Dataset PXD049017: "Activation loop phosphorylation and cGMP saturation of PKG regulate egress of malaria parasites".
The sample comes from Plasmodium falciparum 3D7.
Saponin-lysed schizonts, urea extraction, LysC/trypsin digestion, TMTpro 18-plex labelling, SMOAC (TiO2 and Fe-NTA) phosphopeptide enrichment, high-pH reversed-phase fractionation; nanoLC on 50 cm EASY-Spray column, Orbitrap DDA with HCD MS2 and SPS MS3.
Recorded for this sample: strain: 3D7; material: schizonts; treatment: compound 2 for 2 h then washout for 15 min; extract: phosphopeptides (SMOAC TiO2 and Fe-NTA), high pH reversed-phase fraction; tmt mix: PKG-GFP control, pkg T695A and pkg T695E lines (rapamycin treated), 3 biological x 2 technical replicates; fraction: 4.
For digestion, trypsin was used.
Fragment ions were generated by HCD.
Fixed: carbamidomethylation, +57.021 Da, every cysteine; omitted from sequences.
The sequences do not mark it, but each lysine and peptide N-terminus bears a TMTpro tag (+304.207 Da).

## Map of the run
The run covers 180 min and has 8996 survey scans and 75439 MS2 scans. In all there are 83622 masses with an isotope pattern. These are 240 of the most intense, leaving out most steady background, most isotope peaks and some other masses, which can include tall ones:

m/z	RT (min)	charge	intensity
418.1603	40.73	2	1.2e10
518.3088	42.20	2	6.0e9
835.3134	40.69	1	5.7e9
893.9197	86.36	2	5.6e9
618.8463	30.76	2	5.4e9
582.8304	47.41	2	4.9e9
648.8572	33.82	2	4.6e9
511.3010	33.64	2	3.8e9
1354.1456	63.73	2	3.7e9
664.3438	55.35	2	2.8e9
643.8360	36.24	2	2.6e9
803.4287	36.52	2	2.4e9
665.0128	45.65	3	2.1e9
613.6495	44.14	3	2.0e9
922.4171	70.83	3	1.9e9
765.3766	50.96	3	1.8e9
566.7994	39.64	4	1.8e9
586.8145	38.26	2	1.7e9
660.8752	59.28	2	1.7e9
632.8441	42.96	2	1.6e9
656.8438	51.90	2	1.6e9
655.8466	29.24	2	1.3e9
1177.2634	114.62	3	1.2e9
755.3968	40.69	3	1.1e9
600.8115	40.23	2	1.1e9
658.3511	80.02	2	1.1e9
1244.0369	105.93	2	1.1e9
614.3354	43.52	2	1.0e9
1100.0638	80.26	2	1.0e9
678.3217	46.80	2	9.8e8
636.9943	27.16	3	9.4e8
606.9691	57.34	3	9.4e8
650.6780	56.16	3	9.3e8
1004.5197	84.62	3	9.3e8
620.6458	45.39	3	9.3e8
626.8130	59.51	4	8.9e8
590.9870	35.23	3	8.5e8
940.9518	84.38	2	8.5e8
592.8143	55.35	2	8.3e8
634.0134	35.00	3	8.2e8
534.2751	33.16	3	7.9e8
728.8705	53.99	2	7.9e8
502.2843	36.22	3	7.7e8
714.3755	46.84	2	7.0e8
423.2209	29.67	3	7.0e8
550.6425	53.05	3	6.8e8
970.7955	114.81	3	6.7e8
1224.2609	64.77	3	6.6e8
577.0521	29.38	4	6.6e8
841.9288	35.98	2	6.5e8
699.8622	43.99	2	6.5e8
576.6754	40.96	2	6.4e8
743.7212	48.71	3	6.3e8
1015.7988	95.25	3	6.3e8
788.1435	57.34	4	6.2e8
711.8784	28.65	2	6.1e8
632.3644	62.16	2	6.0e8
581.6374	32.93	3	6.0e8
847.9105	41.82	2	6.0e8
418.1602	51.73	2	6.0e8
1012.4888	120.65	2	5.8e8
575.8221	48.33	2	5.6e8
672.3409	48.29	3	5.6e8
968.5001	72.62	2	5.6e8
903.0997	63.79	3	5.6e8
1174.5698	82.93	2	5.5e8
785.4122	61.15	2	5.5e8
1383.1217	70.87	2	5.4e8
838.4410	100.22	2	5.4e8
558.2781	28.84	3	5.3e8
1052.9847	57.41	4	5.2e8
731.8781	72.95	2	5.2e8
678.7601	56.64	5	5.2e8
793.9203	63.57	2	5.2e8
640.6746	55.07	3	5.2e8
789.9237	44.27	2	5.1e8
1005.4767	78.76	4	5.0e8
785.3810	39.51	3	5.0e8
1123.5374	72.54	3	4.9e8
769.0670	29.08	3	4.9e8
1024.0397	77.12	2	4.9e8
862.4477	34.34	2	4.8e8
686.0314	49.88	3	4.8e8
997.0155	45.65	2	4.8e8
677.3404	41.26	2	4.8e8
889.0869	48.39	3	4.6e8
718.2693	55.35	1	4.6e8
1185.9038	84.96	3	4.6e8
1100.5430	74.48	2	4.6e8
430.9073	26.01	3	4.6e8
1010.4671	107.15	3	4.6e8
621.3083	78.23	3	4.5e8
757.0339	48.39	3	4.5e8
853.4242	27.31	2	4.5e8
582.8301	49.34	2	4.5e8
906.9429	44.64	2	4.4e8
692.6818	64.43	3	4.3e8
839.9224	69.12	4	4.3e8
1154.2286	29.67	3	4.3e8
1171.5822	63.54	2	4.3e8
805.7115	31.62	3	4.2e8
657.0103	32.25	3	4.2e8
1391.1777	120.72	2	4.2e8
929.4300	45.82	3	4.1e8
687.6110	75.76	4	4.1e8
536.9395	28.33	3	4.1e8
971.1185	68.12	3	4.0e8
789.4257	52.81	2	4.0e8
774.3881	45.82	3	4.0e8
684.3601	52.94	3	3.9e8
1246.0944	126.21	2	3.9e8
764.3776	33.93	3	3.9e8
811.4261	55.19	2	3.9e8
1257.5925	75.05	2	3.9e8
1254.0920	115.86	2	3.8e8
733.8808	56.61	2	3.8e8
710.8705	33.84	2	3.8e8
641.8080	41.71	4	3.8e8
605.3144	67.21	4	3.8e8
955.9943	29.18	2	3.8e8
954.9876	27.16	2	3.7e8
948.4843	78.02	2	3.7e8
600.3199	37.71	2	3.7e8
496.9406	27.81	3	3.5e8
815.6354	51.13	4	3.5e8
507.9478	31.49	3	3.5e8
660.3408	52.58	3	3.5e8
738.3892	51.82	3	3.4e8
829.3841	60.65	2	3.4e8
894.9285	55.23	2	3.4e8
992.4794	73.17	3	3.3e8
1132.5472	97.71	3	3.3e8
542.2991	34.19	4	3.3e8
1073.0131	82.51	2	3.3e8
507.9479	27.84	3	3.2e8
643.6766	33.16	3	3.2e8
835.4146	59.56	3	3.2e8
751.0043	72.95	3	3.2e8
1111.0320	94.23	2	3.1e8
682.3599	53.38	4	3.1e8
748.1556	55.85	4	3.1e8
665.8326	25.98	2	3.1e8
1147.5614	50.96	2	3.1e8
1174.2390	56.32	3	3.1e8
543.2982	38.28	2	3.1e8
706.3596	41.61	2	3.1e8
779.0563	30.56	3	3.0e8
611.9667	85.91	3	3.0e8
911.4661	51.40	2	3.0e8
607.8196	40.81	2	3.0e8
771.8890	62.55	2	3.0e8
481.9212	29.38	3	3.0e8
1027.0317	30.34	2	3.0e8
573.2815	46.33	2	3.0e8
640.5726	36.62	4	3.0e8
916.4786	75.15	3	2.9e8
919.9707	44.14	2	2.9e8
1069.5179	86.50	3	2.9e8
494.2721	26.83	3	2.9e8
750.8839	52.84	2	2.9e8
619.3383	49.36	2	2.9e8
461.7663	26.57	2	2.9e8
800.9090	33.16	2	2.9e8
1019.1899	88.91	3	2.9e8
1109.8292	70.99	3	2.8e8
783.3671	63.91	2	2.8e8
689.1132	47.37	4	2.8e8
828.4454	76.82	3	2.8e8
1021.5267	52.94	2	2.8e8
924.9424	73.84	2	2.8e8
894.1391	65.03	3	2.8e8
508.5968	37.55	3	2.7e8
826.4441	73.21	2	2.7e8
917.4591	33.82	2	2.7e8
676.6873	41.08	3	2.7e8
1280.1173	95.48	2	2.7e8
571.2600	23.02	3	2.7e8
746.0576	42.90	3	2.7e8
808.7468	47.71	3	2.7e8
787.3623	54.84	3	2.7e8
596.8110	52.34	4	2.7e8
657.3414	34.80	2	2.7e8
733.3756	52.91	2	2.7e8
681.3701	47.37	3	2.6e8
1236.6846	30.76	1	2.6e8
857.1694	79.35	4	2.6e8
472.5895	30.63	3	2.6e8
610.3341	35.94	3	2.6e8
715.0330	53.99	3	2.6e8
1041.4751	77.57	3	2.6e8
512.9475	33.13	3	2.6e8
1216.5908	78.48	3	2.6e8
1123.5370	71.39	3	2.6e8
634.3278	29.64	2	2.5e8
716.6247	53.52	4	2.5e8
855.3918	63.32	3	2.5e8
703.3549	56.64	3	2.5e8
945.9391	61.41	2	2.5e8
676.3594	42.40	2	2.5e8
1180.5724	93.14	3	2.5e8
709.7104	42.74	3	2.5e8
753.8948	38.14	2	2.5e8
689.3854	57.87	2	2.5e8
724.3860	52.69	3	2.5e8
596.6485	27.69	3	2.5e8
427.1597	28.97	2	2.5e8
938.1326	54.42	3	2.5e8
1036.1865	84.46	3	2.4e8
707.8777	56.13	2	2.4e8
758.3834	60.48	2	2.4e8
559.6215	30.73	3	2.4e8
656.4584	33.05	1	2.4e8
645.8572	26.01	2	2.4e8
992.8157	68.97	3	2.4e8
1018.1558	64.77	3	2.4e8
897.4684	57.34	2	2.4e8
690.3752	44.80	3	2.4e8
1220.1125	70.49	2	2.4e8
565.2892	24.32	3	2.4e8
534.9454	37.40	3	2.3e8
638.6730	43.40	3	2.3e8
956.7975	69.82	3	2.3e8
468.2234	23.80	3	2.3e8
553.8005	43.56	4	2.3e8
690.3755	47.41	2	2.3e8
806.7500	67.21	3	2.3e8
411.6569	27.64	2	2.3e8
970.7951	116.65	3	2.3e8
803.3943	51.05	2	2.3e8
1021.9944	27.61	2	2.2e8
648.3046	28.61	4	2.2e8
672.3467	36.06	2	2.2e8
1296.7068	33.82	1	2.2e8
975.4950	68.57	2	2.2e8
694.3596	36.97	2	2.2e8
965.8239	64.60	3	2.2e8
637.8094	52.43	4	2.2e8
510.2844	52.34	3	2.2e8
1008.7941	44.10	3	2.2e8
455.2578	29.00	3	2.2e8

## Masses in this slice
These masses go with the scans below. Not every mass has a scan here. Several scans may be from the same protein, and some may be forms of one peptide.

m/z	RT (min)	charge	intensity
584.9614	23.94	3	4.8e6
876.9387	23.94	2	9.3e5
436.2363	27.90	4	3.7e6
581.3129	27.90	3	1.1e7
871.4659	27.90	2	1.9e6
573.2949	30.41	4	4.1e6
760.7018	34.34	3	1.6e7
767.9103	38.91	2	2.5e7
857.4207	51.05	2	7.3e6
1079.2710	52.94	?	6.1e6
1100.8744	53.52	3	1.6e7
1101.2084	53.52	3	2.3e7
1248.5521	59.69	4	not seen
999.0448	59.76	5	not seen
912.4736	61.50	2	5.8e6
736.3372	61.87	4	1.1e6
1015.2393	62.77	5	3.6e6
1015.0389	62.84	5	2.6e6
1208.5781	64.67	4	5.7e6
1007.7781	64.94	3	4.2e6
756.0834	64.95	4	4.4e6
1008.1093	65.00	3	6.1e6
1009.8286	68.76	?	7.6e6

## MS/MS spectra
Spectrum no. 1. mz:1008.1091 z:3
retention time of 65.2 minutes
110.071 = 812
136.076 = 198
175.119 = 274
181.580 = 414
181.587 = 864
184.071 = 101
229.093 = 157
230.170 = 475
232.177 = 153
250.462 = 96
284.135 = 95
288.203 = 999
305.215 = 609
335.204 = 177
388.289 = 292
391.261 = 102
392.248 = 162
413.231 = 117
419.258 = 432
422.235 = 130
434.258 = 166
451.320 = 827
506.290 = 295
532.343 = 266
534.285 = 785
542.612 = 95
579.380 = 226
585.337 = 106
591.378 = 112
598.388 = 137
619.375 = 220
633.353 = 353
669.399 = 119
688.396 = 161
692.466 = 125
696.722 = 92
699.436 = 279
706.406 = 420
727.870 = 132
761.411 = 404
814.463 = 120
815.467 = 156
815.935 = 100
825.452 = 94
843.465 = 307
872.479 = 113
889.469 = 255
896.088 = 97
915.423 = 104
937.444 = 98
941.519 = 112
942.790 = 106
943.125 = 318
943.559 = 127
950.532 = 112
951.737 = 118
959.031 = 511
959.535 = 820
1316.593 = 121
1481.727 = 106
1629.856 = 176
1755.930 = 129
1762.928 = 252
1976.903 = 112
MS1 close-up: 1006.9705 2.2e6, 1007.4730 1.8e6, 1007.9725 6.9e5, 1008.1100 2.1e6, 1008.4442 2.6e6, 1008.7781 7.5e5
Peptide: SNISHINNCHYS(+79.97)DS(+79.97)NDTFK as its M+1 isotope [50%]; or SNISHINNCHY(+79.97)S(+79.97)DSNDTFK as its M+1 isotope [30%]; or SNISHINNCHY(+79.97)SDS(+79.97)NDTFK as its M+1 isotope [20%]
The fragments leave the site open.
From: TOG domain-containing protein (PF3D7_1322200, A0A5K1K9E8)
Fragment annotation, taking the likeliest candidate: 110.071: imm. H | 136.076: imm. Y | 305.215: tag ion | 392.248: b1 | 413.231: b5-H2O 2+ | 422.235: b5 2+ | 451.320: y1 | 506.290: b2 | 591.378: a3 | 598.388: y2 | 619.375: b3 | 688.396: b4-H2O | 699.436: y3 | 706.406: b4 | 814.463: y4 | 815.467: a5 | 825.452: b5-H2O | 843.465: b5 | 1481.727: b10

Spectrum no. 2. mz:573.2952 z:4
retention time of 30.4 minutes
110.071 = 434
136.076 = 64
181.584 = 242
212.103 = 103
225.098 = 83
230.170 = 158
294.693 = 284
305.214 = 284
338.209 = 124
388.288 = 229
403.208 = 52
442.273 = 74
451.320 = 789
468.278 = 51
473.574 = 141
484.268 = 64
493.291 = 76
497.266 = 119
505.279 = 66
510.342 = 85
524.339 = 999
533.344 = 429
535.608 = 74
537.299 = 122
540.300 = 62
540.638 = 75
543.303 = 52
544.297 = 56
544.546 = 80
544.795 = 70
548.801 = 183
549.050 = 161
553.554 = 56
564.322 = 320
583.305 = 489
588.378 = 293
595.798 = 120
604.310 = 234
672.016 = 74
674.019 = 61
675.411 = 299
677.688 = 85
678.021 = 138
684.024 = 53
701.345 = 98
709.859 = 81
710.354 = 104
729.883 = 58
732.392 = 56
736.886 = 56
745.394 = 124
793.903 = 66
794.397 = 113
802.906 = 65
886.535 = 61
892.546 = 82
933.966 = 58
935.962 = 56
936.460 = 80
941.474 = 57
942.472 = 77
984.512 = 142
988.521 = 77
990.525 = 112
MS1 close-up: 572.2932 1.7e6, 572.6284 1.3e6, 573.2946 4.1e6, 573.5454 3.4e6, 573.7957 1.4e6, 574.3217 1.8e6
Peptide: YDNRRES(+79.97)PNVSHK [99%]
From: TOG domain-containing protein (PF3D7_1322200, A0A5K1K9E8)
Fragment annotation: 110.071: imm. H | 136.076: imm. Y | 294.693: y2 2+ | 305.214: tag ion | 338.209: y3 2+ | 451.320: y1 | 468.278: b1 | 493.291: y6 2+ | 505.279: b5 2+ | 548.801: p-H3PO4 4+ | 549.050: p-H3PO4 4+ isotope | 583.305: b2 | 588.378: y2 | 604.310: b7-H3PO4 2+ | 675.411: y3 | 709.859: b9-H3PO4 2+ | 710.354: y9-H2O 2+ | 802.906: b11-H3PO4 2+

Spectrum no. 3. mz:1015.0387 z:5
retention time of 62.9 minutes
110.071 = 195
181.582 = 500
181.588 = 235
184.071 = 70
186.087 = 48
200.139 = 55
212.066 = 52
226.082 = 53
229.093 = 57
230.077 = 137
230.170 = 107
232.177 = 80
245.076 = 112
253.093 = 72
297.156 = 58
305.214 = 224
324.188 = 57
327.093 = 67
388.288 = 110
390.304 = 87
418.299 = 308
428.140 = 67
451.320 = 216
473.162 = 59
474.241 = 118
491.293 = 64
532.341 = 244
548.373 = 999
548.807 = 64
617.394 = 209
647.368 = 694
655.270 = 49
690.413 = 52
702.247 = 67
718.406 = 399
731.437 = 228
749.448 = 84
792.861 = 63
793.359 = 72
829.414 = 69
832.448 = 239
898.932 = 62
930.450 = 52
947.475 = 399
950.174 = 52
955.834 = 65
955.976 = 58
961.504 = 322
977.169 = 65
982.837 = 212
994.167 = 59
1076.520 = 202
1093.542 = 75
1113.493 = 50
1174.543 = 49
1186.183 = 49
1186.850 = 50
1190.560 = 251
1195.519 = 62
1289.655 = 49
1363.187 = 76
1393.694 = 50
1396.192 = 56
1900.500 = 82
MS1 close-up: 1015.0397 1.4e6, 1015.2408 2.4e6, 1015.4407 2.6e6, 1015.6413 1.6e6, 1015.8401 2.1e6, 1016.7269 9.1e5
Peptide: LNDANDENIS(+79.97)NDENNANDENNVNHINHGYNDDHLNS(+79.97)PK [80%]; or LNDANDENISNDENNANDENNVNHINHGY(+79.97)NDDHLNS(+79.97)PK [10%]
The fragments leave the site open.
From: TOG domain-containing protein (PF3D7_1322200, A0A5K1K9E8)
Fragment annotation, taking the likeliest candidate: 110.071: imm. H | 186.087: internal AN | 229.093: internal NN | 230.077: internal ND | 245.076: internal DE | 253.093: internal DH | 305.214: tag ion | 390.304: a1 | 418.299: b1 | 451.320: y1 | 473.162: internal NDEN | 491.293: y6-H3PO4 2+ | 532.341: b2 | 548.373: y2 | 548.807: y7-H3PO4 2+ | 617.394: y3-H3PO4 | 647.368: b3 | 690.413: a4 | 718.406: b4 | 731.437: y4-H3PO4 | 829.414: y4 | 832.448: b5 | 898.932: y13-H3PO4 2+ | 930.450: b6-NH3 | 947.475: b6 | 1076.520: b7 | 1190.560: b8

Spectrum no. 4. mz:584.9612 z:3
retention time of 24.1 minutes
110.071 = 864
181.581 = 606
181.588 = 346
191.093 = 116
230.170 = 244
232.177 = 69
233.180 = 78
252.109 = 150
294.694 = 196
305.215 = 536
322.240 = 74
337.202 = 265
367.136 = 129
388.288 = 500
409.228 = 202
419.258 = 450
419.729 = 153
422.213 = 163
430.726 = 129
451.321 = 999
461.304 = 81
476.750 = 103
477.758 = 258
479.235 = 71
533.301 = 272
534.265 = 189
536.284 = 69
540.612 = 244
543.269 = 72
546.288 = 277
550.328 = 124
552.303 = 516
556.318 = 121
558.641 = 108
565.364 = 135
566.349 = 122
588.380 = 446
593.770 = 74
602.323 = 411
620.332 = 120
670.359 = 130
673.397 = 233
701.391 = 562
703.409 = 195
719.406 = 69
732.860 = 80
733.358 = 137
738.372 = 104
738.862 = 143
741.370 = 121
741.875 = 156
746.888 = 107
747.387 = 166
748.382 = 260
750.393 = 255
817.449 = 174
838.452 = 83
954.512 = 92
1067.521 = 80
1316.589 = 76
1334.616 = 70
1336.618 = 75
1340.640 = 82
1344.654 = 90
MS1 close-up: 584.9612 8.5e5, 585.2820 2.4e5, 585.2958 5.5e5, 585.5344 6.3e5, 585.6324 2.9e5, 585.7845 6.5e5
Peptide: NNS(+79.97)VHNDHK [99%]
From: Uncharacterized protein (PF3D7_0408100, Q9U0K5)
Fragment annotation: 110.071: imm. H | 252.109: internal HN | 294.694: y2 2+ | 305.215: tag ion | 367.136: internal HND | 409.228: y4 2+ | 419.258: b1 | 419.729: b5-H3PO4 2+ | 451.321: y1 | 476.750: b6-H3PO4 2+ | 477.758: y5 2+ | 533.301: b2 | 534.265: b7-H3PO4 2+ | 552.303: p-H3PO4 3+ | 588.380: y2 | 602.323: b3-H3PO4 | 701.391: b4-H3PO4 | 703.409: y3 | 817.449: y4 | 838.452: b5-H3PO4 | 954.512: y5 | 1067.521: b7-H3PO4 | 1334.616: y8

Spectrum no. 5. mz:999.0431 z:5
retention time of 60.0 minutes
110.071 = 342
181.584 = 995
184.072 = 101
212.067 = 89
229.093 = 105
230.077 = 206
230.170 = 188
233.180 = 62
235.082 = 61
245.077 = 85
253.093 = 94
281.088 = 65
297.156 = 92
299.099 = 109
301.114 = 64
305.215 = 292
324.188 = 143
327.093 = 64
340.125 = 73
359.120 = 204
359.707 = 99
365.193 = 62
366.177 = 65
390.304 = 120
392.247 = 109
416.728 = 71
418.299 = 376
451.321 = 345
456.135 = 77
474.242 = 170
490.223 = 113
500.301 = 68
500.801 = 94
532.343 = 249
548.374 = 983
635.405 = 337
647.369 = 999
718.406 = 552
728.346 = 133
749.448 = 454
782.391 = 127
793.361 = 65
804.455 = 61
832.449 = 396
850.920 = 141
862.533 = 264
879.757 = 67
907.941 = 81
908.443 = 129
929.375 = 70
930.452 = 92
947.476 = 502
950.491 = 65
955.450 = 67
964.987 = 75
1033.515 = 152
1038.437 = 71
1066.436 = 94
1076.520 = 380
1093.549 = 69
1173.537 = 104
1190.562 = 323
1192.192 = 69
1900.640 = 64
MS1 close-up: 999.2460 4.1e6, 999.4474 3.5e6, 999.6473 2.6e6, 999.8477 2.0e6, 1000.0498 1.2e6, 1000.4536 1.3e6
Peptide: LNDANDENIS(+79.97)NDENNANDENNVNHINHGYNDDHLNSPK [90%]
From: TOG domain-containing protein (PF3D7_1322200, A0A5K1K9E8)
Fragment annotation: 110.071: imm. H | 229.093: internal NN | 230.077: internal ND | 245.077: internal DE | 253.093: internal DH | 281.088: internal IS(+79.97) | 301.114: internal NDA | 305.215: tag ion | 359.120: internal NDE | 365.193: internal NHI | 366.177: internal DHL | 390.304: a1 | 418.299: b1 | 451.321: y1 | 500.301: y6 2+ | 532.343: b2 | 548.374: y2 | 635.405: y3 | 647.369: b3 | 718.406: b4 | 749.448: y4 | 782.391: y11 2+ | 804.455: a5 | 832.449: b5 | 850.920: y12 2+ | 862.533: y5 | 907.941: y13 2+ | 908.443: y13 2+ isotope | 930.452: b6-NH3 | 947.476: b6 | 955.450: y22 3+ | 1076.520: b7 | 1173.537: b8-NH3 | 1190.562: b8

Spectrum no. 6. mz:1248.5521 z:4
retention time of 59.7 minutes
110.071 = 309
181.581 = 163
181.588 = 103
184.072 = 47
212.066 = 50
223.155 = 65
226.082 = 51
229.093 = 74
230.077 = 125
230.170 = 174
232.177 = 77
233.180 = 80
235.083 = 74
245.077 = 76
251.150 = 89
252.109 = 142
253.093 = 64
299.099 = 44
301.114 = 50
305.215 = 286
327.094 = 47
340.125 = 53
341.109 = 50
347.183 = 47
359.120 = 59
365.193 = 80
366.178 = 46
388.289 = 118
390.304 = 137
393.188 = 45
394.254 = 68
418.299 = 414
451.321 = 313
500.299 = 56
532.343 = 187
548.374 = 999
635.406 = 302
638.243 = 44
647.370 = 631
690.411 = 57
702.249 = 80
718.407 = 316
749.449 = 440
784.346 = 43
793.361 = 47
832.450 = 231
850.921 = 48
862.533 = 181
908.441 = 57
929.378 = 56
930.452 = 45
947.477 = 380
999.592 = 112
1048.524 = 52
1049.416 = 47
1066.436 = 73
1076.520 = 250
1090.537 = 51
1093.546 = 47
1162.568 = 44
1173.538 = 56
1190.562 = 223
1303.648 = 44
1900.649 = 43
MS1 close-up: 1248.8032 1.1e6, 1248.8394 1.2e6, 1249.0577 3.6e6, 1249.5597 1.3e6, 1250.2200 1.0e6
The same neutral mass as scan 5, in a different charge state and at about the same time. The peaks in common include scan 5's b8, y1, y2, y3, y4, y5, y6 2+ and y12 2+.
Peptide: LNDANDENIS(+79.97)NDENNANDENNVNHINHGYNDDHLNSPK [90%]
From: TOG domain-containing protein (PF3D7_1322200, A0A5K1K9E8)
Fragment annotation: 110.071: imm. H | 223.155: internal HI-CO | 229.093: internal NN | 230.077: internal ND | 245.077: internal DE | 251.150: internal HI | 252.109: internal NH | 253.093: internal DH | 301.114: internal NDA | 305.215: tag ion | 341.109: internal NDE-H2O | 359.120: internal NDE | 365.193: internal NHI | 366.178: internal DHL | 390.304: a1 | 418.299: b1 | 451.321: y1 | 500.299: y6 2+ | 532.343: b2 | 548.374: y2 | 635.406: y3 | 647.370: b3 | 690.411: a4 | 718.407: b4 | 749.449: y4 | 832.450: b5 | 850.921: y12 2+ | 862.533: y5 | 930.452: b6-NH3 | 947.477: b6 | 999.592: y6 | 1048.524: a7 | 1076.520: b7 | 1162.568: a8 | 1173.538: b8-NH3 | 1190.562: b8 | 1303.648: b9

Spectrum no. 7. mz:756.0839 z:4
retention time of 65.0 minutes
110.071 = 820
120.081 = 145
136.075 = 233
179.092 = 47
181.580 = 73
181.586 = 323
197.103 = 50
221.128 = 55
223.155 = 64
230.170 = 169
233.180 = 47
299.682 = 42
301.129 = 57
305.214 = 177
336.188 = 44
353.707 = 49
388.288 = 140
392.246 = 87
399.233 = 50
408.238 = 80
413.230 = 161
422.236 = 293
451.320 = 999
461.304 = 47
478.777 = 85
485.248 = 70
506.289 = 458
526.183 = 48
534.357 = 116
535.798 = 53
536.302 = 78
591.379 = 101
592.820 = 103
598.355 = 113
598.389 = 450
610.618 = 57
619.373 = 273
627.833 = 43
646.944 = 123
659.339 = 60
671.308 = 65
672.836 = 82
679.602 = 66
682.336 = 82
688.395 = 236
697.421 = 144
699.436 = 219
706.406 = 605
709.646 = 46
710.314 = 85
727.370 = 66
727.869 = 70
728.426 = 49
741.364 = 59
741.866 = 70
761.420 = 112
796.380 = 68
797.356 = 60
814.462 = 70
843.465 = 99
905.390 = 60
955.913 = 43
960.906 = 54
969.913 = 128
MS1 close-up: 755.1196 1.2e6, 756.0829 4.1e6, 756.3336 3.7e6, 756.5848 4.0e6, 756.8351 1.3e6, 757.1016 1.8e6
Peptide: SNISHINNCHYS(+79.97)DS(+79.97)NDTFK [55%]; or SNISHINNCHY(+79.97)S(+79.97)DSNDTFK [25%]; or SNISHINNCHY(+79.97)SDS(+79.97)NDTFK [20%]
The fragments leave the site open.
From: TOG domain-containing protein (PF3D7_1322200, A0A5K1K9E8)
Fragment annotation, taking the likeliest candidate: 110.071: imm. H | 120.081: imm. F | 136.075: imm. Y | 301.129: internal HY | 305.214: tag ion | 392.246: b1 | 413.230: b5-H2O 2+ | 422.236: b5 2+ | 451.320: y1 | 478.777: b6 2+ | 506.289: b2 | 526.183: internal NNCH | 535.798: b7 2+ | 591.379: a3 | 592.820: b8 2+ | 598.389: y2 | 619.373: b3 | 672.836: b9 2+ | 688.395: b4-H2O | 699.436: y3 | 706.406: b4 | 741.364: b10 2+ | 741.866: b10 2+ isotope | 814.462: y4 | 843.465: b5

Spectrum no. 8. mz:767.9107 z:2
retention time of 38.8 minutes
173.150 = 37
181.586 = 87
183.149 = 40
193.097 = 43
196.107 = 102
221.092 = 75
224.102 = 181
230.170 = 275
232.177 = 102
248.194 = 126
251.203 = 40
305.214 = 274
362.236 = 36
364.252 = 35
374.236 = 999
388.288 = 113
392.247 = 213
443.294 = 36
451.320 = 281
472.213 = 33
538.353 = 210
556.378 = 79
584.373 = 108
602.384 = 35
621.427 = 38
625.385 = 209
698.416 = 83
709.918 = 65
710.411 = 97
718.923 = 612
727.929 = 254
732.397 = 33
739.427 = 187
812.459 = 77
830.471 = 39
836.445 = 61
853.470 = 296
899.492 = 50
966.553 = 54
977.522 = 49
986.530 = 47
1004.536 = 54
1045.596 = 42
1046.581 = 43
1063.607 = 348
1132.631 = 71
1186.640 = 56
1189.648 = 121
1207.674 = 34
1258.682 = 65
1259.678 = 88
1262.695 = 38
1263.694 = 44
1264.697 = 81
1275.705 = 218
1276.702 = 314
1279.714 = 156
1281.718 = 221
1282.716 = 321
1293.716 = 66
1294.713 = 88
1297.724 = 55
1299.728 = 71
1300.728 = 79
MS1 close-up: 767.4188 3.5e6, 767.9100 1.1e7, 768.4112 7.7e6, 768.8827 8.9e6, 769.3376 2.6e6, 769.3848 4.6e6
Peptide: S(+79.97)PINNSSK [99%]
From: TOG domain-containing protein (PF3D7_1322200, A0A5K1K9E8)
Fragment annotation: 305.214: tag ion | 451.320: y1 | 472.213: b1 | 538.353: y2 | 584.373: b3-H3PO4 | 625.385: y3 | 698.416: b4-H3PO4 | 718.923: p-H3PO4 2+ | 739.427: y4 | 812.459: b5-H3PO4 | 836.445: y5-NH3 | 853.470: y5 | 899.492: b6-H3PO4 | 966.553: y6 | 986.530: b7-H3PO4 | 1045.596: y7-H2O | 1046.581: y7-NH3 | 1063.607: y7

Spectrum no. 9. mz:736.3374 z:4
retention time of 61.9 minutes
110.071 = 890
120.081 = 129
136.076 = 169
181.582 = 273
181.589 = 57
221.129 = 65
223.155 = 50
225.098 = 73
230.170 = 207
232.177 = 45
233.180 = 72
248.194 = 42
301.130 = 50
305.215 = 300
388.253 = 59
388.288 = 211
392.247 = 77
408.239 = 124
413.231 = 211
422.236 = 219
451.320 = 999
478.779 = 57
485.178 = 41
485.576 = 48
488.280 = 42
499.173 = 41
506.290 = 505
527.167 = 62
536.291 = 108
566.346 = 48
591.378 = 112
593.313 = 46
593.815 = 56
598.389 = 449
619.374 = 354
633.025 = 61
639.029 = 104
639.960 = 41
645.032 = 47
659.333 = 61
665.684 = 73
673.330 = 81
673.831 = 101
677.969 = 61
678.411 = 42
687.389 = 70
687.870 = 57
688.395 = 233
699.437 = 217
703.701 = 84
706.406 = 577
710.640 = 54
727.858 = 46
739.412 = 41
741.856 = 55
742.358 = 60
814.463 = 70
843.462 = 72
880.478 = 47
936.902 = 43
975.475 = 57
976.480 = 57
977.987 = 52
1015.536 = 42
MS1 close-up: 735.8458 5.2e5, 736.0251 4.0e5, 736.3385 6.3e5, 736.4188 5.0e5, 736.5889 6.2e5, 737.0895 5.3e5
Peptide: SNISHIN(+0.98)NCHY(+79.97)SDSNDTFK [80%]; or SNISHINN(+0.98)CHY(+79.97)SDSNDTFK [10%]
From: TOG domain-containing protein (PF3D7_1322200, A0A5K1K9E8)
Fragment annotation, taking the likeliest candidate: 110.071: imm. H | 120.081: imm. F | 136.076: imm. Y | 225.098: internal SH | 305.215: tag ion | 392.247: b1 | 413.231: b5-H2O 2+ | 422.236: b5 2+ | 451.320: y1 | 478.779: b6 2+ | 488.280: b2-H2O | 506.290: b2 | 527.167: internal N(+0.98)NCH | 536.291: b7 2+ | 591.378: a3 | 593.313: b8 2+ | 593.815: b8 2+ isotope | 598.389: y2 | 619.374: b3 | 673.330: b9 2+ | 673.831: b9 2+ isotope | 678.411: a4 | 688.395: b4-H2O | 699.437: y3 | 706.406: b4 | 741.856: b10 2+ | 742.358: b10 2+ isotope | 814.463: y4 | 843.462: b5 | 1015.536: y6

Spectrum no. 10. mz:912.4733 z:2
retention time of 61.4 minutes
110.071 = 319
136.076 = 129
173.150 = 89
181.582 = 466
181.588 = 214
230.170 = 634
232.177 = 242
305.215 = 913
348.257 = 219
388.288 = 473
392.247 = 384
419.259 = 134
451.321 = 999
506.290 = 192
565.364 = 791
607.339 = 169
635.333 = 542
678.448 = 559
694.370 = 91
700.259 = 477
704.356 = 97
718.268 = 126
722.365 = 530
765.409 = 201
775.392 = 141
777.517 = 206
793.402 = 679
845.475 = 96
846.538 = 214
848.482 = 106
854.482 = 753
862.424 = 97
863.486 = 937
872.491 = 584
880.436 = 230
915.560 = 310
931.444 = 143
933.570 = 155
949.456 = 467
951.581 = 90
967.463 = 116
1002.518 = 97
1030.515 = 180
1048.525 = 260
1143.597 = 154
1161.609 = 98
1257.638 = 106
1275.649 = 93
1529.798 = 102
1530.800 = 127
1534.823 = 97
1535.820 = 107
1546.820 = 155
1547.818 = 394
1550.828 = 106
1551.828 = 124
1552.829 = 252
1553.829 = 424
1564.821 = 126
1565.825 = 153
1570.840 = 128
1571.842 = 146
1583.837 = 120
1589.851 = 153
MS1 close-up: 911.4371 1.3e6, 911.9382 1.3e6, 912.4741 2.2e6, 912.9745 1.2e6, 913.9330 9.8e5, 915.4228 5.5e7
Peptide: SNESASS(+79.97)VLNK [99%]
From: TOG domain-containing protein (PF3D7_1322200, A0A5K1K9E8)
Fragment annotation: 305.215: tag ion | 392.247: b1 | 451.321: y1 | 506.290: b2 | 565.364: y2 | 607.339: a3 | 635.333: b3 | 678.448: y3 | 694.370: a4 | 704.356: b4-H2O | 722.365: b4 | 765.409: a5 | 775.392: b5-H2O | 777.517: y4 | 793.402: b5 | 846.538: y5-H3PO4 | 862.424: b6-H2O | 863.486: p-H3PO4 2+ | 880.436: b6 | 933.570: y6-H3PO4 | 949.456: b7-H3PO4 | 1048.525: b8-H3PO4 | 1161.609: b9-H3PO4 | 1275.649: b10-H3PO4

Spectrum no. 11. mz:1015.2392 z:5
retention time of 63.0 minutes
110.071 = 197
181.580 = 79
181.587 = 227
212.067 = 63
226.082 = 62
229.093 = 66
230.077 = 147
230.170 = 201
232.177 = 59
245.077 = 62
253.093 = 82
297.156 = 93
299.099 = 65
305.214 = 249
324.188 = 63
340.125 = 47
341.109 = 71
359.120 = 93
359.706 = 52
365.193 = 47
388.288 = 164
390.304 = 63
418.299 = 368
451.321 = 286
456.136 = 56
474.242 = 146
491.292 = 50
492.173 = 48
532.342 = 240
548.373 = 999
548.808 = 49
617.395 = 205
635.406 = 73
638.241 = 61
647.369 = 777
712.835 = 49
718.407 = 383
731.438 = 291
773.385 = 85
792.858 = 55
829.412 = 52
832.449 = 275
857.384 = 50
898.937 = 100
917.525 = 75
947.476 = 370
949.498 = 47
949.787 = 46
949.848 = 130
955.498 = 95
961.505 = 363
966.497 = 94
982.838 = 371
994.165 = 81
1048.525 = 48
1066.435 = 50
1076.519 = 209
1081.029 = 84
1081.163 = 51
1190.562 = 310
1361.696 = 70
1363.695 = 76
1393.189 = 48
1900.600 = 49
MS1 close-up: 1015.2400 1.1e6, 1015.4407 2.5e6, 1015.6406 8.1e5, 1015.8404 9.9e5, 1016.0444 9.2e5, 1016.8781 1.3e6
Peptide: LNDANDENIS(+79.97)NDENNANDENNVNHINHGYNDDHLNS(+79.97)PK as its M+1 isotope [90%]
From: TOG domain-containing protein (PF3D7_1322200, A0A5K1K9E8)
Fragment annotation: 110.071: imm. H | 229.093: internal NN | 230.077: internal ND | 245.077: internal DE | 253.093: internal DH | 305.214: tag ion | 341.109: internal NDE-H2O | 359.120: internal NDE | 365.193: internal NHI | 390.304: a1 | 418.299: b1 | 451.321: y1 | 491.292: y6-H3PO4 2+ | 532.342: b2 | 548.373: y2 | 548.808: y7-H3PO4 2+ | 617.395: y3-H3PO4 | 647.369: b3 | 718.407: b4 | 731.438: y4-H3PO4 | 773.385: y11-H3PO4 2+ | 829.412: y4 | 832.449: b5 | 898.937: y13-H3PO4 2+ | 947.476: b6 | 1048.525: a7 | 1076.519: b7 | 1081.029: y16-H3PO4 2+ | 1190.562: b8

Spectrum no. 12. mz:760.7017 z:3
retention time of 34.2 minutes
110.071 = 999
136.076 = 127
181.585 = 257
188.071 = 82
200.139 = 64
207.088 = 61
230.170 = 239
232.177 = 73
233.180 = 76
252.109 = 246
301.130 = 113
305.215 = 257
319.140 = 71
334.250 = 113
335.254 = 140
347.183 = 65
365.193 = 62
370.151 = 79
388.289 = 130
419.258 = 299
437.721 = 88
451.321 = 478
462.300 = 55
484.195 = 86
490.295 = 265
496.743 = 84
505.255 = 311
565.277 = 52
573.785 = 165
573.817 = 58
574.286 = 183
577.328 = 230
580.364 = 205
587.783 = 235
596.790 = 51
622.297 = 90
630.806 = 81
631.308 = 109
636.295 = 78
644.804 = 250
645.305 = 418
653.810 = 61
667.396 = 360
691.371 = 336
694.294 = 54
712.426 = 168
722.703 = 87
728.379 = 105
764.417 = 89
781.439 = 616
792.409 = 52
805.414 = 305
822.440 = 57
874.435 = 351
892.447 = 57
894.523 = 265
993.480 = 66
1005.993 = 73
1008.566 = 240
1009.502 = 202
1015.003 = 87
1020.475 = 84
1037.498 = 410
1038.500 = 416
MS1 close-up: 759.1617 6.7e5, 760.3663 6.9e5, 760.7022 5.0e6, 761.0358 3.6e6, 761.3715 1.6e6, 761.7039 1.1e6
Peptide: NASNNS(+79.97)YHNINSEK [99%]
From: TOG domain-containing protein (PF3D7_1322200, A0A5K1K9E8)
Fragment annotation: 110.071: imm. H | 136.076: imm. Y | 252.109: internal HN | 301.130: internal YH | 305.215: tag ion | 365.193: internal HNI | 419.258: b1 | 451.321: y1 | 462.300: a2 | 490.295: b2 | 577.328: b3 | 580.364: y2 | 587.783: b8-H3PO4 2+ | 644.804: b9-H3PO4 2+ | 667.396: y3 | 691.371: b4 | 764.417: y4-NH3 | 781.439: y4 | 805.414: b5 | 874.435: b6-H3PO4 | 894.523: y5 | 1008.566: y6 | 1037.498: b7-H3PO4 | 1038.500: b7-H3PO4 isotope

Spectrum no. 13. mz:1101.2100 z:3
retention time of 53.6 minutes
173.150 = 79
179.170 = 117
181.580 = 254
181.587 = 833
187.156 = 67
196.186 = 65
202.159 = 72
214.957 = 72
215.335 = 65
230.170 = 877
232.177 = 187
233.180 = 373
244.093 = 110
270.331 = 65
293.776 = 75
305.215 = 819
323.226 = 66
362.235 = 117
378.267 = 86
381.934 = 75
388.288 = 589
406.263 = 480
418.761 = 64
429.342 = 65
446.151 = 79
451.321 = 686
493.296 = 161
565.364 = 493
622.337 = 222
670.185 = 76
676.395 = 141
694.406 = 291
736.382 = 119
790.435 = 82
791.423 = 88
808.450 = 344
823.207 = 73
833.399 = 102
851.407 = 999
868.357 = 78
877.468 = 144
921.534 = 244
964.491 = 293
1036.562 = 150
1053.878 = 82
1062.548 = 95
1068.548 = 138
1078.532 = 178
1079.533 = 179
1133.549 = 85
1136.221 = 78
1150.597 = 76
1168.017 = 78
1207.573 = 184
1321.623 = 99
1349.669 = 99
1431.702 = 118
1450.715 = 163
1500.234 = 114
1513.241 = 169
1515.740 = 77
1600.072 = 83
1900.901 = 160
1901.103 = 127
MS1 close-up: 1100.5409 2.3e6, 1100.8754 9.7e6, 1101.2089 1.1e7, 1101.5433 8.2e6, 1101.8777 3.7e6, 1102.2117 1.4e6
Peptide: TSENDINENKTS(+79.97)ENDINENK as its M+1 isotope [70%]; or TSENDINENKT(+79.97)SENDINENK as its M+1 isotope [30%]
The fragments leave the site open.
From: Uncharacterized protein (PF3D7_0408100, Q9U0K5)
Fragment annotation, taking the likeliest candidate: 244.093: internal EN | 305.215: tag ion | 378.267: a1 | 406.263: b1 | 446.151: internal SEND | 451.321: y1 | 493.296: b2 | 565.364: y2 | 622.337: b3 | 676.395: y3-H2O | 694.406: y3 | 736.382: b4 | 790.435: y4-H2O | 791.423: y4-NH3 | 808.450: y4 | 833.399: b5-H2O | 851.407: b5 | 877.468: b10 2+ | 921.534: y5 | 964.491: b6 | 1036.562: y6 | 1078.532: b7 | 1079.533: b7 isotope | 1150.597: y7 | 1207.573: b8 | 1321.623: b9

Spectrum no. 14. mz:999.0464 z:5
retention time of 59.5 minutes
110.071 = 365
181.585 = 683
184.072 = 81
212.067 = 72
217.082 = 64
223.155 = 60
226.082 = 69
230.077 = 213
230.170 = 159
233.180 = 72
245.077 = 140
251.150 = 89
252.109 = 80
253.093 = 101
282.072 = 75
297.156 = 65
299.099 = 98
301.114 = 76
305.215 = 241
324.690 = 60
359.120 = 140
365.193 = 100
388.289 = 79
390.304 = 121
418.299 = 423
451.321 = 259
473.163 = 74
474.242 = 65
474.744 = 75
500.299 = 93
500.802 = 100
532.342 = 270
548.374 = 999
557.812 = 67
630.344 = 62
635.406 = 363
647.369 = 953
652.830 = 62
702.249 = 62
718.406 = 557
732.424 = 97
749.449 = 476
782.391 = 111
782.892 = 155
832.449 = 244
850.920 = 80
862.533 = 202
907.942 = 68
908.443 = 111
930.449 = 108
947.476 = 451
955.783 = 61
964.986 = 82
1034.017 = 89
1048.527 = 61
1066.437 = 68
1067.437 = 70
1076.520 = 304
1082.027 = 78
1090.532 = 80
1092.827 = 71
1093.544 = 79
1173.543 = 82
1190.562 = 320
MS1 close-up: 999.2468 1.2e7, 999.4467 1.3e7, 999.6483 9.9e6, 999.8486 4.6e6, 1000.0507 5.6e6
Same neutral mass as scan 6, in a different charge state and at about the same time. Recurring here: scan 6's b8, y1, y2, y3, y4, y5, y6 2+ and y12 2+.
Peptide: LNDANDENIS(+79.97)NDENNANDENNVNHINHGYNDDHLNSPK [90%]
From: TOG domain-containing protein (PF3D7_1322200, A0A5K1K9E8)
Fragment annotation: 110.071: imm. H | 217.082: internal DE-CO | 223.155: internal HI-CO | 230.077: internal ND | 245.077: internal DE | 251.150: internal HI | 252.109: internal NH | 253.093: internal DH | 301.114: internal NDA | 305.215: tag ion | 359.120: internal NDE | 365.193: internal NHI | 390.304: a1 | 418.299: b1 | 451.321: y1 | 473.163: internal NDEN | 500.299: y6 2+ | 500.802: y6 2+ isotope | 532.342: b2 | 548.374: y2 | 557.812: y7 2+ | 630.344: b3-NH3 | 635.406: y3 | 647.369: b3 | 718.406: b4 | 732.424: y4-NH3 | 749.449: y4 | 782.391: y11 2+ | 782.892: y11 2+ isotope | 832.449: b5 | 850.920: y12 2+ | 862.533: y5 | 907.942: y13 2+ | 908.443: y13 2+ isotope | 930.449: b6-NH3 | 947.476: b6 | 1048.527: a7 | 1076.520: b7 | 1173.543: b8-NH3 | 1190.562: b8

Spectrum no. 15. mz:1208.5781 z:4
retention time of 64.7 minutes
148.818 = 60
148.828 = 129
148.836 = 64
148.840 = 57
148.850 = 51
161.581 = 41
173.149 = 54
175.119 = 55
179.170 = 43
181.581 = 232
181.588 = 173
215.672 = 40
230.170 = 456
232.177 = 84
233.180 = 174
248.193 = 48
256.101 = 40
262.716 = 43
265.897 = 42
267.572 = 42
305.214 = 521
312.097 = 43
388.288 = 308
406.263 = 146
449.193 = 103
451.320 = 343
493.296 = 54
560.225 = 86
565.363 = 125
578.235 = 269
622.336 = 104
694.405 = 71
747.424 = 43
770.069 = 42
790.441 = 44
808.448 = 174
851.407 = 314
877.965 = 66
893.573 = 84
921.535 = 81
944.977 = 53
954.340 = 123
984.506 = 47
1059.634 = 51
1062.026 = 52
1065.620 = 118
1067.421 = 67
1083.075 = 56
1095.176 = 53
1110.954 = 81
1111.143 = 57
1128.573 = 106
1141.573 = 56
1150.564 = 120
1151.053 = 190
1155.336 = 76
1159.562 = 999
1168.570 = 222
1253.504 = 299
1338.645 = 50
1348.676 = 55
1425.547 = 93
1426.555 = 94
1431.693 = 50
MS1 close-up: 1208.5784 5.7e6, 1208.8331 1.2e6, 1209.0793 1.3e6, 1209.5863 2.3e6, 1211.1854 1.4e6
Peptide: TSENDINENKTSENDINENKT(+79.97)S(+79.97)ENDINENK as its M+2 isotope [30%]; or TSENDINENKTS(+79.97)ENDINENKTS(+79.97)ENDINENK as its M+2 isotope [20%]; or TSENDIN(+0.98)ENKTSENDINENKT(+79.97)S(+79.97)ENDINENK as its M+1 isotope [10%]; or TSENDINEN(+0.98)KTSENDINENKT(+79.97)S(+79.97)ENDINENK as its M+1 isotope [10%]
From: Uncharacterized protein (PF3D7_0408100, Q9U0K5), if the peptide is right
Fragment annotation, taking the likeliest candidate: 305.214: tag ion | 406.263: b1 | 451.320: y1 | 493.296: b2 | 565.363: y2 | 622.336: b3 | 694.405: y3 | 790.441: y4-H2O | 808.448: y4 | 851.407: b5 | 921.535: y5 | 1150.564: b15 2+ | 1348.676: y9-H3PO4

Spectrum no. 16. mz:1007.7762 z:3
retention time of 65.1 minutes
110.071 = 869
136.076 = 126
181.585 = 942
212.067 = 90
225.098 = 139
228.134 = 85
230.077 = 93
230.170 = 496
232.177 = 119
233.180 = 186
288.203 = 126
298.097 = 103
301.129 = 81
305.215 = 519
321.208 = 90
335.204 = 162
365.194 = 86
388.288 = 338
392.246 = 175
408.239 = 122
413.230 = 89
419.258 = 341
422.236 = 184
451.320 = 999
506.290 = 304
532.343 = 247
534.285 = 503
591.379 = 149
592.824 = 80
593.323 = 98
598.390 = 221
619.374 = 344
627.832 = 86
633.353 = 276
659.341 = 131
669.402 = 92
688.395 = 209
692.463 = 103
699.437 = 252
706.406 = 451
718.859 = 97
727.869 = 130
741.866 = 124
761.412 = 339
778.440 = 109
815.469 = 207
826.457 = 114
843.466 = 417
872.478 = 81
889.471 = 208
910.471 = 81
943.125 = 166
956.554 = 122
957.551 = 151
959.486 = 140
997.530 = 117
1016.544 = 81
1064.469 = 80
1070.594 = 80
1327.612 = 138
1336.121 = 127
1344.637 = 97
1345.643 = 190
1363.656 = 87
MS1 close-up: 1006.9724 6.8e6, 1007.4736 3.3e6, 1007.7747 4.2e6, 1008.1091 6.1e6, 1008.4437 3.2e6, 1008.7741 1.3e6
Peptide: SNISHINNCHYS(+79.97)DS(+79.97)NDTFK [55%]; or SNISHINNCHY(+79.97)SDS(+79.97)NDTFK [35%]; or SNISHINNCHY(+79.97)S(+79.97)DSNDTFK [10%]
The fragments leave the site open.
From: TOG domain-containing protein (PF3D7_1322200, A0A5K1K9E8)
Fragment annotation, taking the likeliest candidate: 110.071: imm. H | 136.076: imm. Y | 305.215: tag ion | 365.194: internal HIN | 392.246: b1 | 413.230: b5-H2O 2+ | 422.236: b5 2+ | 451.320: y1 | 506.290: b2 | 591.379: a3 | 592.824: b8 2+ | 593.323: b8 2+ isotope | 598.390: y2 | 619.374: b3 | 688.395: b4-H2O | 699.437: y3 | 706.406: b4 | 815.469: a5 | 843.466: b5 | 956.554: b6 | 997.530: y6-H3PO4 | 1070.594: b7

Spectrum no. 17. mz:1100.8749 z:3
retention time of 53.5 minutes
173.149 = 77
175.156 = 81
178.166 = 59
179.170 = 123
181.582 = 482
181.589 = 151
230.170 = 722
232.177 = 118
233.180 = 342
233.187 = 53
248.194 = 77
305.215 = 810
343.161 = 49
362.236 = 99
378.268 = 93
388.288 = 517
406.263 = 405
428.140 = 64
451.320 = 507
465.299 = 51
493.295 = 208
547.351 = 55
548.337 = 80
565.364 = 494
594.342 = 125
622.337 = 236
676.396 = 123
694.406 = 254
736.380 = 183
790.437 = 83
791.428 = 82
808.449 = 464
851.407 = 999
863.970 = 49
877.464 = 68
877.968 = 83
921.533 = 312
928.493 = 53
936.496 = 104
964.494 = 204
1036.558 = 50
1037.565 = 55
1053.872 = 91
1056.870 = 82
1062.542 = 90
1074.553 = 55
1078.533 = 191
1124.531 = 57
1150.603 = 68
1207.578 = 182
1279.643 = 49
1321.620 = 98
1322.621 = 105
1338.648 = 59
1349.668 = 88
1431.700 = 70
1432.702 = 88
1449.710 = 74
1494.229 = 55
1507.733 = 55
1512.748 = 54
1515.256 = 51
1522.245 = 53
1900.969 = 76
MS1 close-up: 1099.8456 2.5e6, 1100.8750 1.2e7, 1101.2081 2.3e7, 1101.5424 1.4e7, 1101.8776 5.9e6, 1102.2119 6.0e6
Peptide: TSENDINENKTS(+79.97)ENDINENK [75%]; or TSENDINENKT(+79.97)SENDINENK [20%]
The fragments leave the site open.
From: Uncharacterized protein (PF3D7_0408100, Q9U0K5)
Fragment annotation, taking the likeliest candidate: 305.215: tag ion | 343.161: internal NDI | 378.268: a1 | 406.263: b1 | 451.320: y1 | 465.299: a2 | 493.295: b2 | 547.351: y2-H2O | 548.337: y2-NH3 | 565.364: y2 | 594.342: a3 | 622.337: b3 | 676.396: y3-H2O | 694.406: y3 | 736.380: b4 | 790.437: y4-H2O | 791.428: y4-NH3 | 808.449: y4 | 851.407: b5 | 877.464: b10 2+ | 877.968: b10 2+ isotope | 921.533: y5 | 936.496: a6 | 964.494: b6 | 1036.558: y6 | 1037.565: y6 isotope | 1078.533: b7 | 1150.603: y7 | 1207.578: b8 | 1279.643: y8 | 1321.620: b9 | 1322.621: b9 isotope | 1449.710: y10-H3PO4

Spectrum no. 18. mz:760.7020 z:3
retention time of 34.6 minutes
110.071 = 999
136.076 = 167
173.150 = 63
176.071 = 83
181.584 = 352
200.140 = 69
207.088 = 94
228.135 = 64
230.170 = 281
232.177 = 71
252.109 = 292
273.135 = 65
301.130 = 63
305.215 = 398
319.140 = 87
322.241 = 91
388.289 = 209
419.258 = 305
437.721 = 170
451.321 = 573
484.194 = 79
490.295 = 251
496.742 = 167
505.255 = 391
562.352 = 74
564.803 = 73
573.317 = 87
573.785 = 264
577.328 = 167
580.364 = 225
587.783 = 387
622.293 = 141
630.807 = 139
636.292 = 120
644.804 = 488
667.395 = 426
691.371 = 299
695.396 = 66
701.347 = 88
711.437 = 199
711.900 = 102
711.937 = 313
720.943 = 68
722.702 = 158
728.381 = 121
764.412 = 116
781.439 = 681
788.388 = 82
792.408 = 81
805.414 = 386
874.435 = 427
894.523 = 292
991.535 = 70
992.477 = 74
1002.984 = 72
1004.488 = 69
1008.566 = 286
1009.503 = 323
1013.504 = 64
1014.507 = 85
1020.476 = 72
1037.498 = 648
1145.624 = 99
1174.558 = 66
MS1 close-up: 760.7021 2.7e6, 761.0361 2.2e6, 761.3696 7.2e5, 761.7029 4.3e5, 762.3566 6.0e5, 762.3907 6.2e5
Same precursor as scan 12 and at about the same time. Recurring here: that scan's b4, b5, y1, y2, y3, y4, y5 and y6.
Peptide: NASNNS(+79.97)YHNINSEK [99%]
From: TOG domain-containing protein (PF3D7_1322200, A0A5K1K9E8)
Fragment annotation: 110.071: imm. H | 136.076: imm. Y | 200.140: internal NI-CO | 228.135: internal NI | 252.109: internal HN | 273.135: internal YH-CO | 301.130: internal YH | 305.215: tag ion | 419.258: b1 | 451.321: y1 | 490.295: b2 | 562.352: y2-H2O | 564.803: y7-NH3 2+ | 573.317: y7 2+ | 577.328: b3 | 580.364: y2 | 587.783: b8-H3PO4 2+ | 644.804: b9-H3PO4 2+ | 667.395: y3 | 691.371: b4 | 701.347: b10-H3PO4 2+ | 764.412: y4-NH3 | 781.439: y4 | 788.388: b5-NH3 | 805.414: b5 | 874.435: b6-H3PO4 | 894.523: y5 | 991.535: y6-NH3 | 1008.566: y6 | 1037.498: b7-H3PO4 | 1145.624: y7 | 1174.558: b8-H3PO4

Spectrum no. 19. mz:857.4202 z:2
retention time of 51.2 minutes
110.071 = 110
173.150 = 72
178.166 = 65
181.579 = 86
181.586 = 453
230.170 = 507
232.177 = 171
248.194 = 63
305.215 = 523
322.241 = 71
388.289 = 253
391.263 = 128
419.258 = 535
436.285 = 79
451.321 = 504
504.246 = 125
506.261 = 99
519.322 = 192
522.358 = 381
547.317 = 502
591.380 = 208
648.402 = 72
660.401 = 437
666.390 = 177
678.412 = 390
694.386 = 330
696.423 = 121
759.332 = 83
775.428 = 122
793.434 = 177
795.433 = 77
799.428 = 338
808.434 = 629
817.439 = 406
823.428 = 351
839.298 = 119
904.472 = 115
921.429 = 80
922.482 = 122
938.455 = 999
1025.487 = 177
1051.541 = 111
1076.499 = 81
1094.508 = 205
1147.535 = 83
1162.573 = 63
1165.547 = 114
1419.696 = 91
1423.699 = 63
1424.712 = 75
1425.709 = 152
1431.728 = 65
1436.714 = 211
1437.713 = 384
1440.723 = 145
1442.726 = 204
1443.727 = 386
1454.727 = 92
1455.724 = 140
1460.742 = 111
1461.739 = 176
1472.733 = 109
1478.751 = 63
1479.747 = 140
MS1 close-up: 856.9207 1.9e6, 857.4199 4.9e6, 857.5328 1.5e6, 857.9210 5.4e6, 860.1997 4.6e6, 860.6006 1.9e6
Peptide: NQFEDSS(+79.97)AK [99%]
From: TOG domain-containing protein (PF3D7_1322200, A0A5K1K9E8)
Fragment annotation: 305.215: tag ion | 391.263: a1 | 419.258: b1 | 451.321: y1 | 519.322: a2 | 522.358: y2 | 547.317: b2 | 591.380: y3-H3PO4 | 666.390: a3 | 678.412: y4-H3PO4 | 694.386: b3 | 793.434: y5-H3PO4 | 795.433: a4 | 808.434: p-H3PO4 2+ | 823.428: b4 | 921.429: b5-NH3 | 922.482: y6-H3PO4 | 938.455: b5 | 1025.487: b6 | 1094.508: b7-H3PO4 | 1165.547: b8-H3PO4

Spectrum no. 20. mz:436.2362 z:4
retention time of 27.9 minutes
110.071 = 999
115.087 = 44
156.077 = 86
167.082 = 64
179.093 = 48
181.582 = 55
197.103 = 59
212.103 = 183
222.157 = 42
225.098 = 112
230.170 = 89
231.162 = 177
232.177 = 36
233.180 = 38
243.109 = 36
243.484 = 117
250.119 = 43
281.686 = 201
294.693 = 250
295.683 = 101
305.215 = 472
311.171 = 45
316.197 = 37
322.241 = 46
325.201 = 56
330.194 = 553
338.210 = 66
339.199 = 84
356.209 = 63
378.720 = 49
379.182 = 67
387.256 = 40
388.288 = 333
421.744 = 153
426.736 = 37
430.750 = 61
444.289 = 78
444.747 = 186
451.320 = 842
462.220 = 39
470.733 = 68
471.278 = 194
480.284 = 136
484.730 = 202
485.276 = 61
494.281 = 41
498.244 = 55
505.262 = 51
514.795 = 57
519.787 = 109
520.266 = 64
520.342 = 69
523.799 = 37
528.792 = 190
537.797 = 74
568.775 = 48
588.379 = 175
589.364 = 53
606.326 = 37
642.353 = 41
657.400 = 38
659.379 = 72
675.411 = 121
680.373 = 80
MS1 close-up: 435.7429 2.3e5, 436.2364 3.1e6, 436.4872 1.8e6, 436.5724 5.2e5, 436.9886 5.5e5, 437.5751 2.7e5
Compared with scan 2, this peptide measures about 548.24 Da lighter. The peaks in common include scan 2's y1, y2, y2 2+, y3 and y3 2+. Shifted by that mass, divided by the ion's charge: scan 2's b5 2+ to 231.162 (b1 2+ here).
Peptide: RES(+79.97)PNVSHK [99%]
From: TOG domain-containing protein (PF3D7_1322200, A0A5K1K9E8)
Fragment annotation: 110.071: imm. H | 197.103: internal SH-CO | 212.103: internal PN | 225.098: internal SH | 231.162: b1 2+ | 294.693: y2 2+ | 295.683: b2 2+ | 305.215: tag ion | 311.171: internal PNV | 330.194: b3-H3PO4 2+ | 338.210: y3 2+ | 378.720: b4-H3PO4 2+ | 379.182: b3 2+ | 451.320: y1 | 484.730: b5 2+ | 485.276: b6-H3PO4 2+ | 528.792: b7-H3PO4 2+ | 568.775: b7-H2O 2+ | 588.379: y2 | 657.400: y3-H2O | 659.379: b3-H3PO4 | 675.411: y3

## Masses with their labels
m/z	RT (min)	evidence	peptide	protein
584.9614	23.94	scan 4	NNS(+79.97)VHNDHK	Uncharacterized protein (Q9U0K5)
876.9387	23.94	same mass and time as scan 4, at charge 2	NNS(+79.97)VHNDHK	Uncharacterized protein (Q9U0K5)
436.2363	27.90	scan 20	RES(+79.97)PNVSHK	TOG domain-containing protein (A0A5K1K9E8)
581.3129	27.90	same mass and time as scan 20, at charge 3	RES(+79.97)PNVSHK	TOG domain-containing protein (A0A5K1K9E8)
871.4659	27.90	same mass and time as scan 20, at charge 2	RES(+79.97)PNVSHK	TOG domain-containing protein (A0A5K1K9E8)
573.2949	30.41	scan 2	YDNRRES(+79.97)PNVSHK	TOG domain-containing protein (A0A5K1K9E8)
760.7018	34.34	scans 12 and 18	NASNNS(+79.97)YHNINSEK	TOG domain-containing protein (A0A5K1K9E8)
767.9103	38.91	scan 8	S(+79.97)PINNSSK	TOG domain-containing protein (A0A5K1K9E8)
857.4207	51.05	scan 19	NQFEDSS(+79.97)AK	TOG domain-containing protein (A0A5K1K9E8)
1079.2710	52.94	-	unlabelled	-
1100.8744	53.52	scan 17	TSENDINENKTS(+79.97)ENDINENK (site uncertain)	Uncharacterized protein (Q9U0K5)
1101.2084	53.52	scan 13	TSENDINENKTS(+79.97)ENDINENK as its M+1 isotope (site uncertain)	Uncharacterized protein (Q9U0K5)
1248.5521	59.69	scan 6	LNDANDENIS(+79.97)NDENNANDENNVNHINHGYNDDHLNSPK	TOG domain-containing protein (A0A5K1K9E8)
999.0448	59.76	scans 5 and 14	LNDANDENIS(+79.97)NDENNANDENNVNHINHGYNDDHLNSPK	TOG domain-containing protein (A0A5K1K9E8)
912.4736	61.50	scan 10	SNESASS(+79.97)VLNK	TOG domain-containing protein (A0A5K1K9E8)
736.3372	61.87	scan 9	SNISHIN(+0.98)NCHY(+79.97)SDSNDTFK (uncertain)	TOG domain-containing protein (A0A5K1K9E8)
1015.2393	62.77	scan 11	LNDANDENIS(+79.97)NDENNANDENNVNHINHGYNDDHLNS(+79.97)PK as its M+1 isotope	TOG domain-containing protein (A0A5K1K9E8)
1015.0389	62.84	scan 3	LNDANDENIS(+79.97)NDENNANDENNVNHINHGYNDDHLNS(+79.97)PK (site uncertain)	TOG domain-containing protein (A0A5K1K9E8)
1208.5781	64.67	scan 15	TSENDINENKTSENDINENKT(+79.97)S(+79.97)ENDINENK as its M+2 isotope (only a guess)	Uncharacterized protein (Q9U0K5), if the peptide is right
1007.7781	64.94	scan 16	SNISHINNCHYS(+79.97)DS(+79.97)NDTFK (site uncertain)	TOG domain-containing protein (A0A5K1K9E8)
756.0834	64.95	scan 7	SNISHINNCHYS(+79.97)DS(+79.97)NDTFK (site uncertain)	TOG domain-containing protein (A0A5K1K9E8)
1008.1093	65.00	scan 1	SNISHINNCHYS(+79.97)DS(+79.97)NDTFK as its M+1 isotope (site uncertain)	TOG domain-containing protein (A0A5K1K9E8)
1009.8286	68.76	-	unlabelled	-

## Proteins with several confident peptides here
- Scans 1, 2, 3, 5, 6, 7, 8, 9, 10, 11, 12, 14, 16, 18, 19 and 20: 8 peptides of TOG domain-containing protein (PF3D7_1322200, A0A5K1K9E8). These scans cover residues 717-763, 1212-1219, 3151-3161, 3195-3207, 3283-3301 and 3306-3319 of its 3438 residues.
- Scans 4, 13 and 17: 2 peptides of Uncharacterized protein (PF3D7_0408100, Q9U0K5). These scans cover residues 113-121 and 893-912 of its 1121 residues. Scan 15 may belong here too.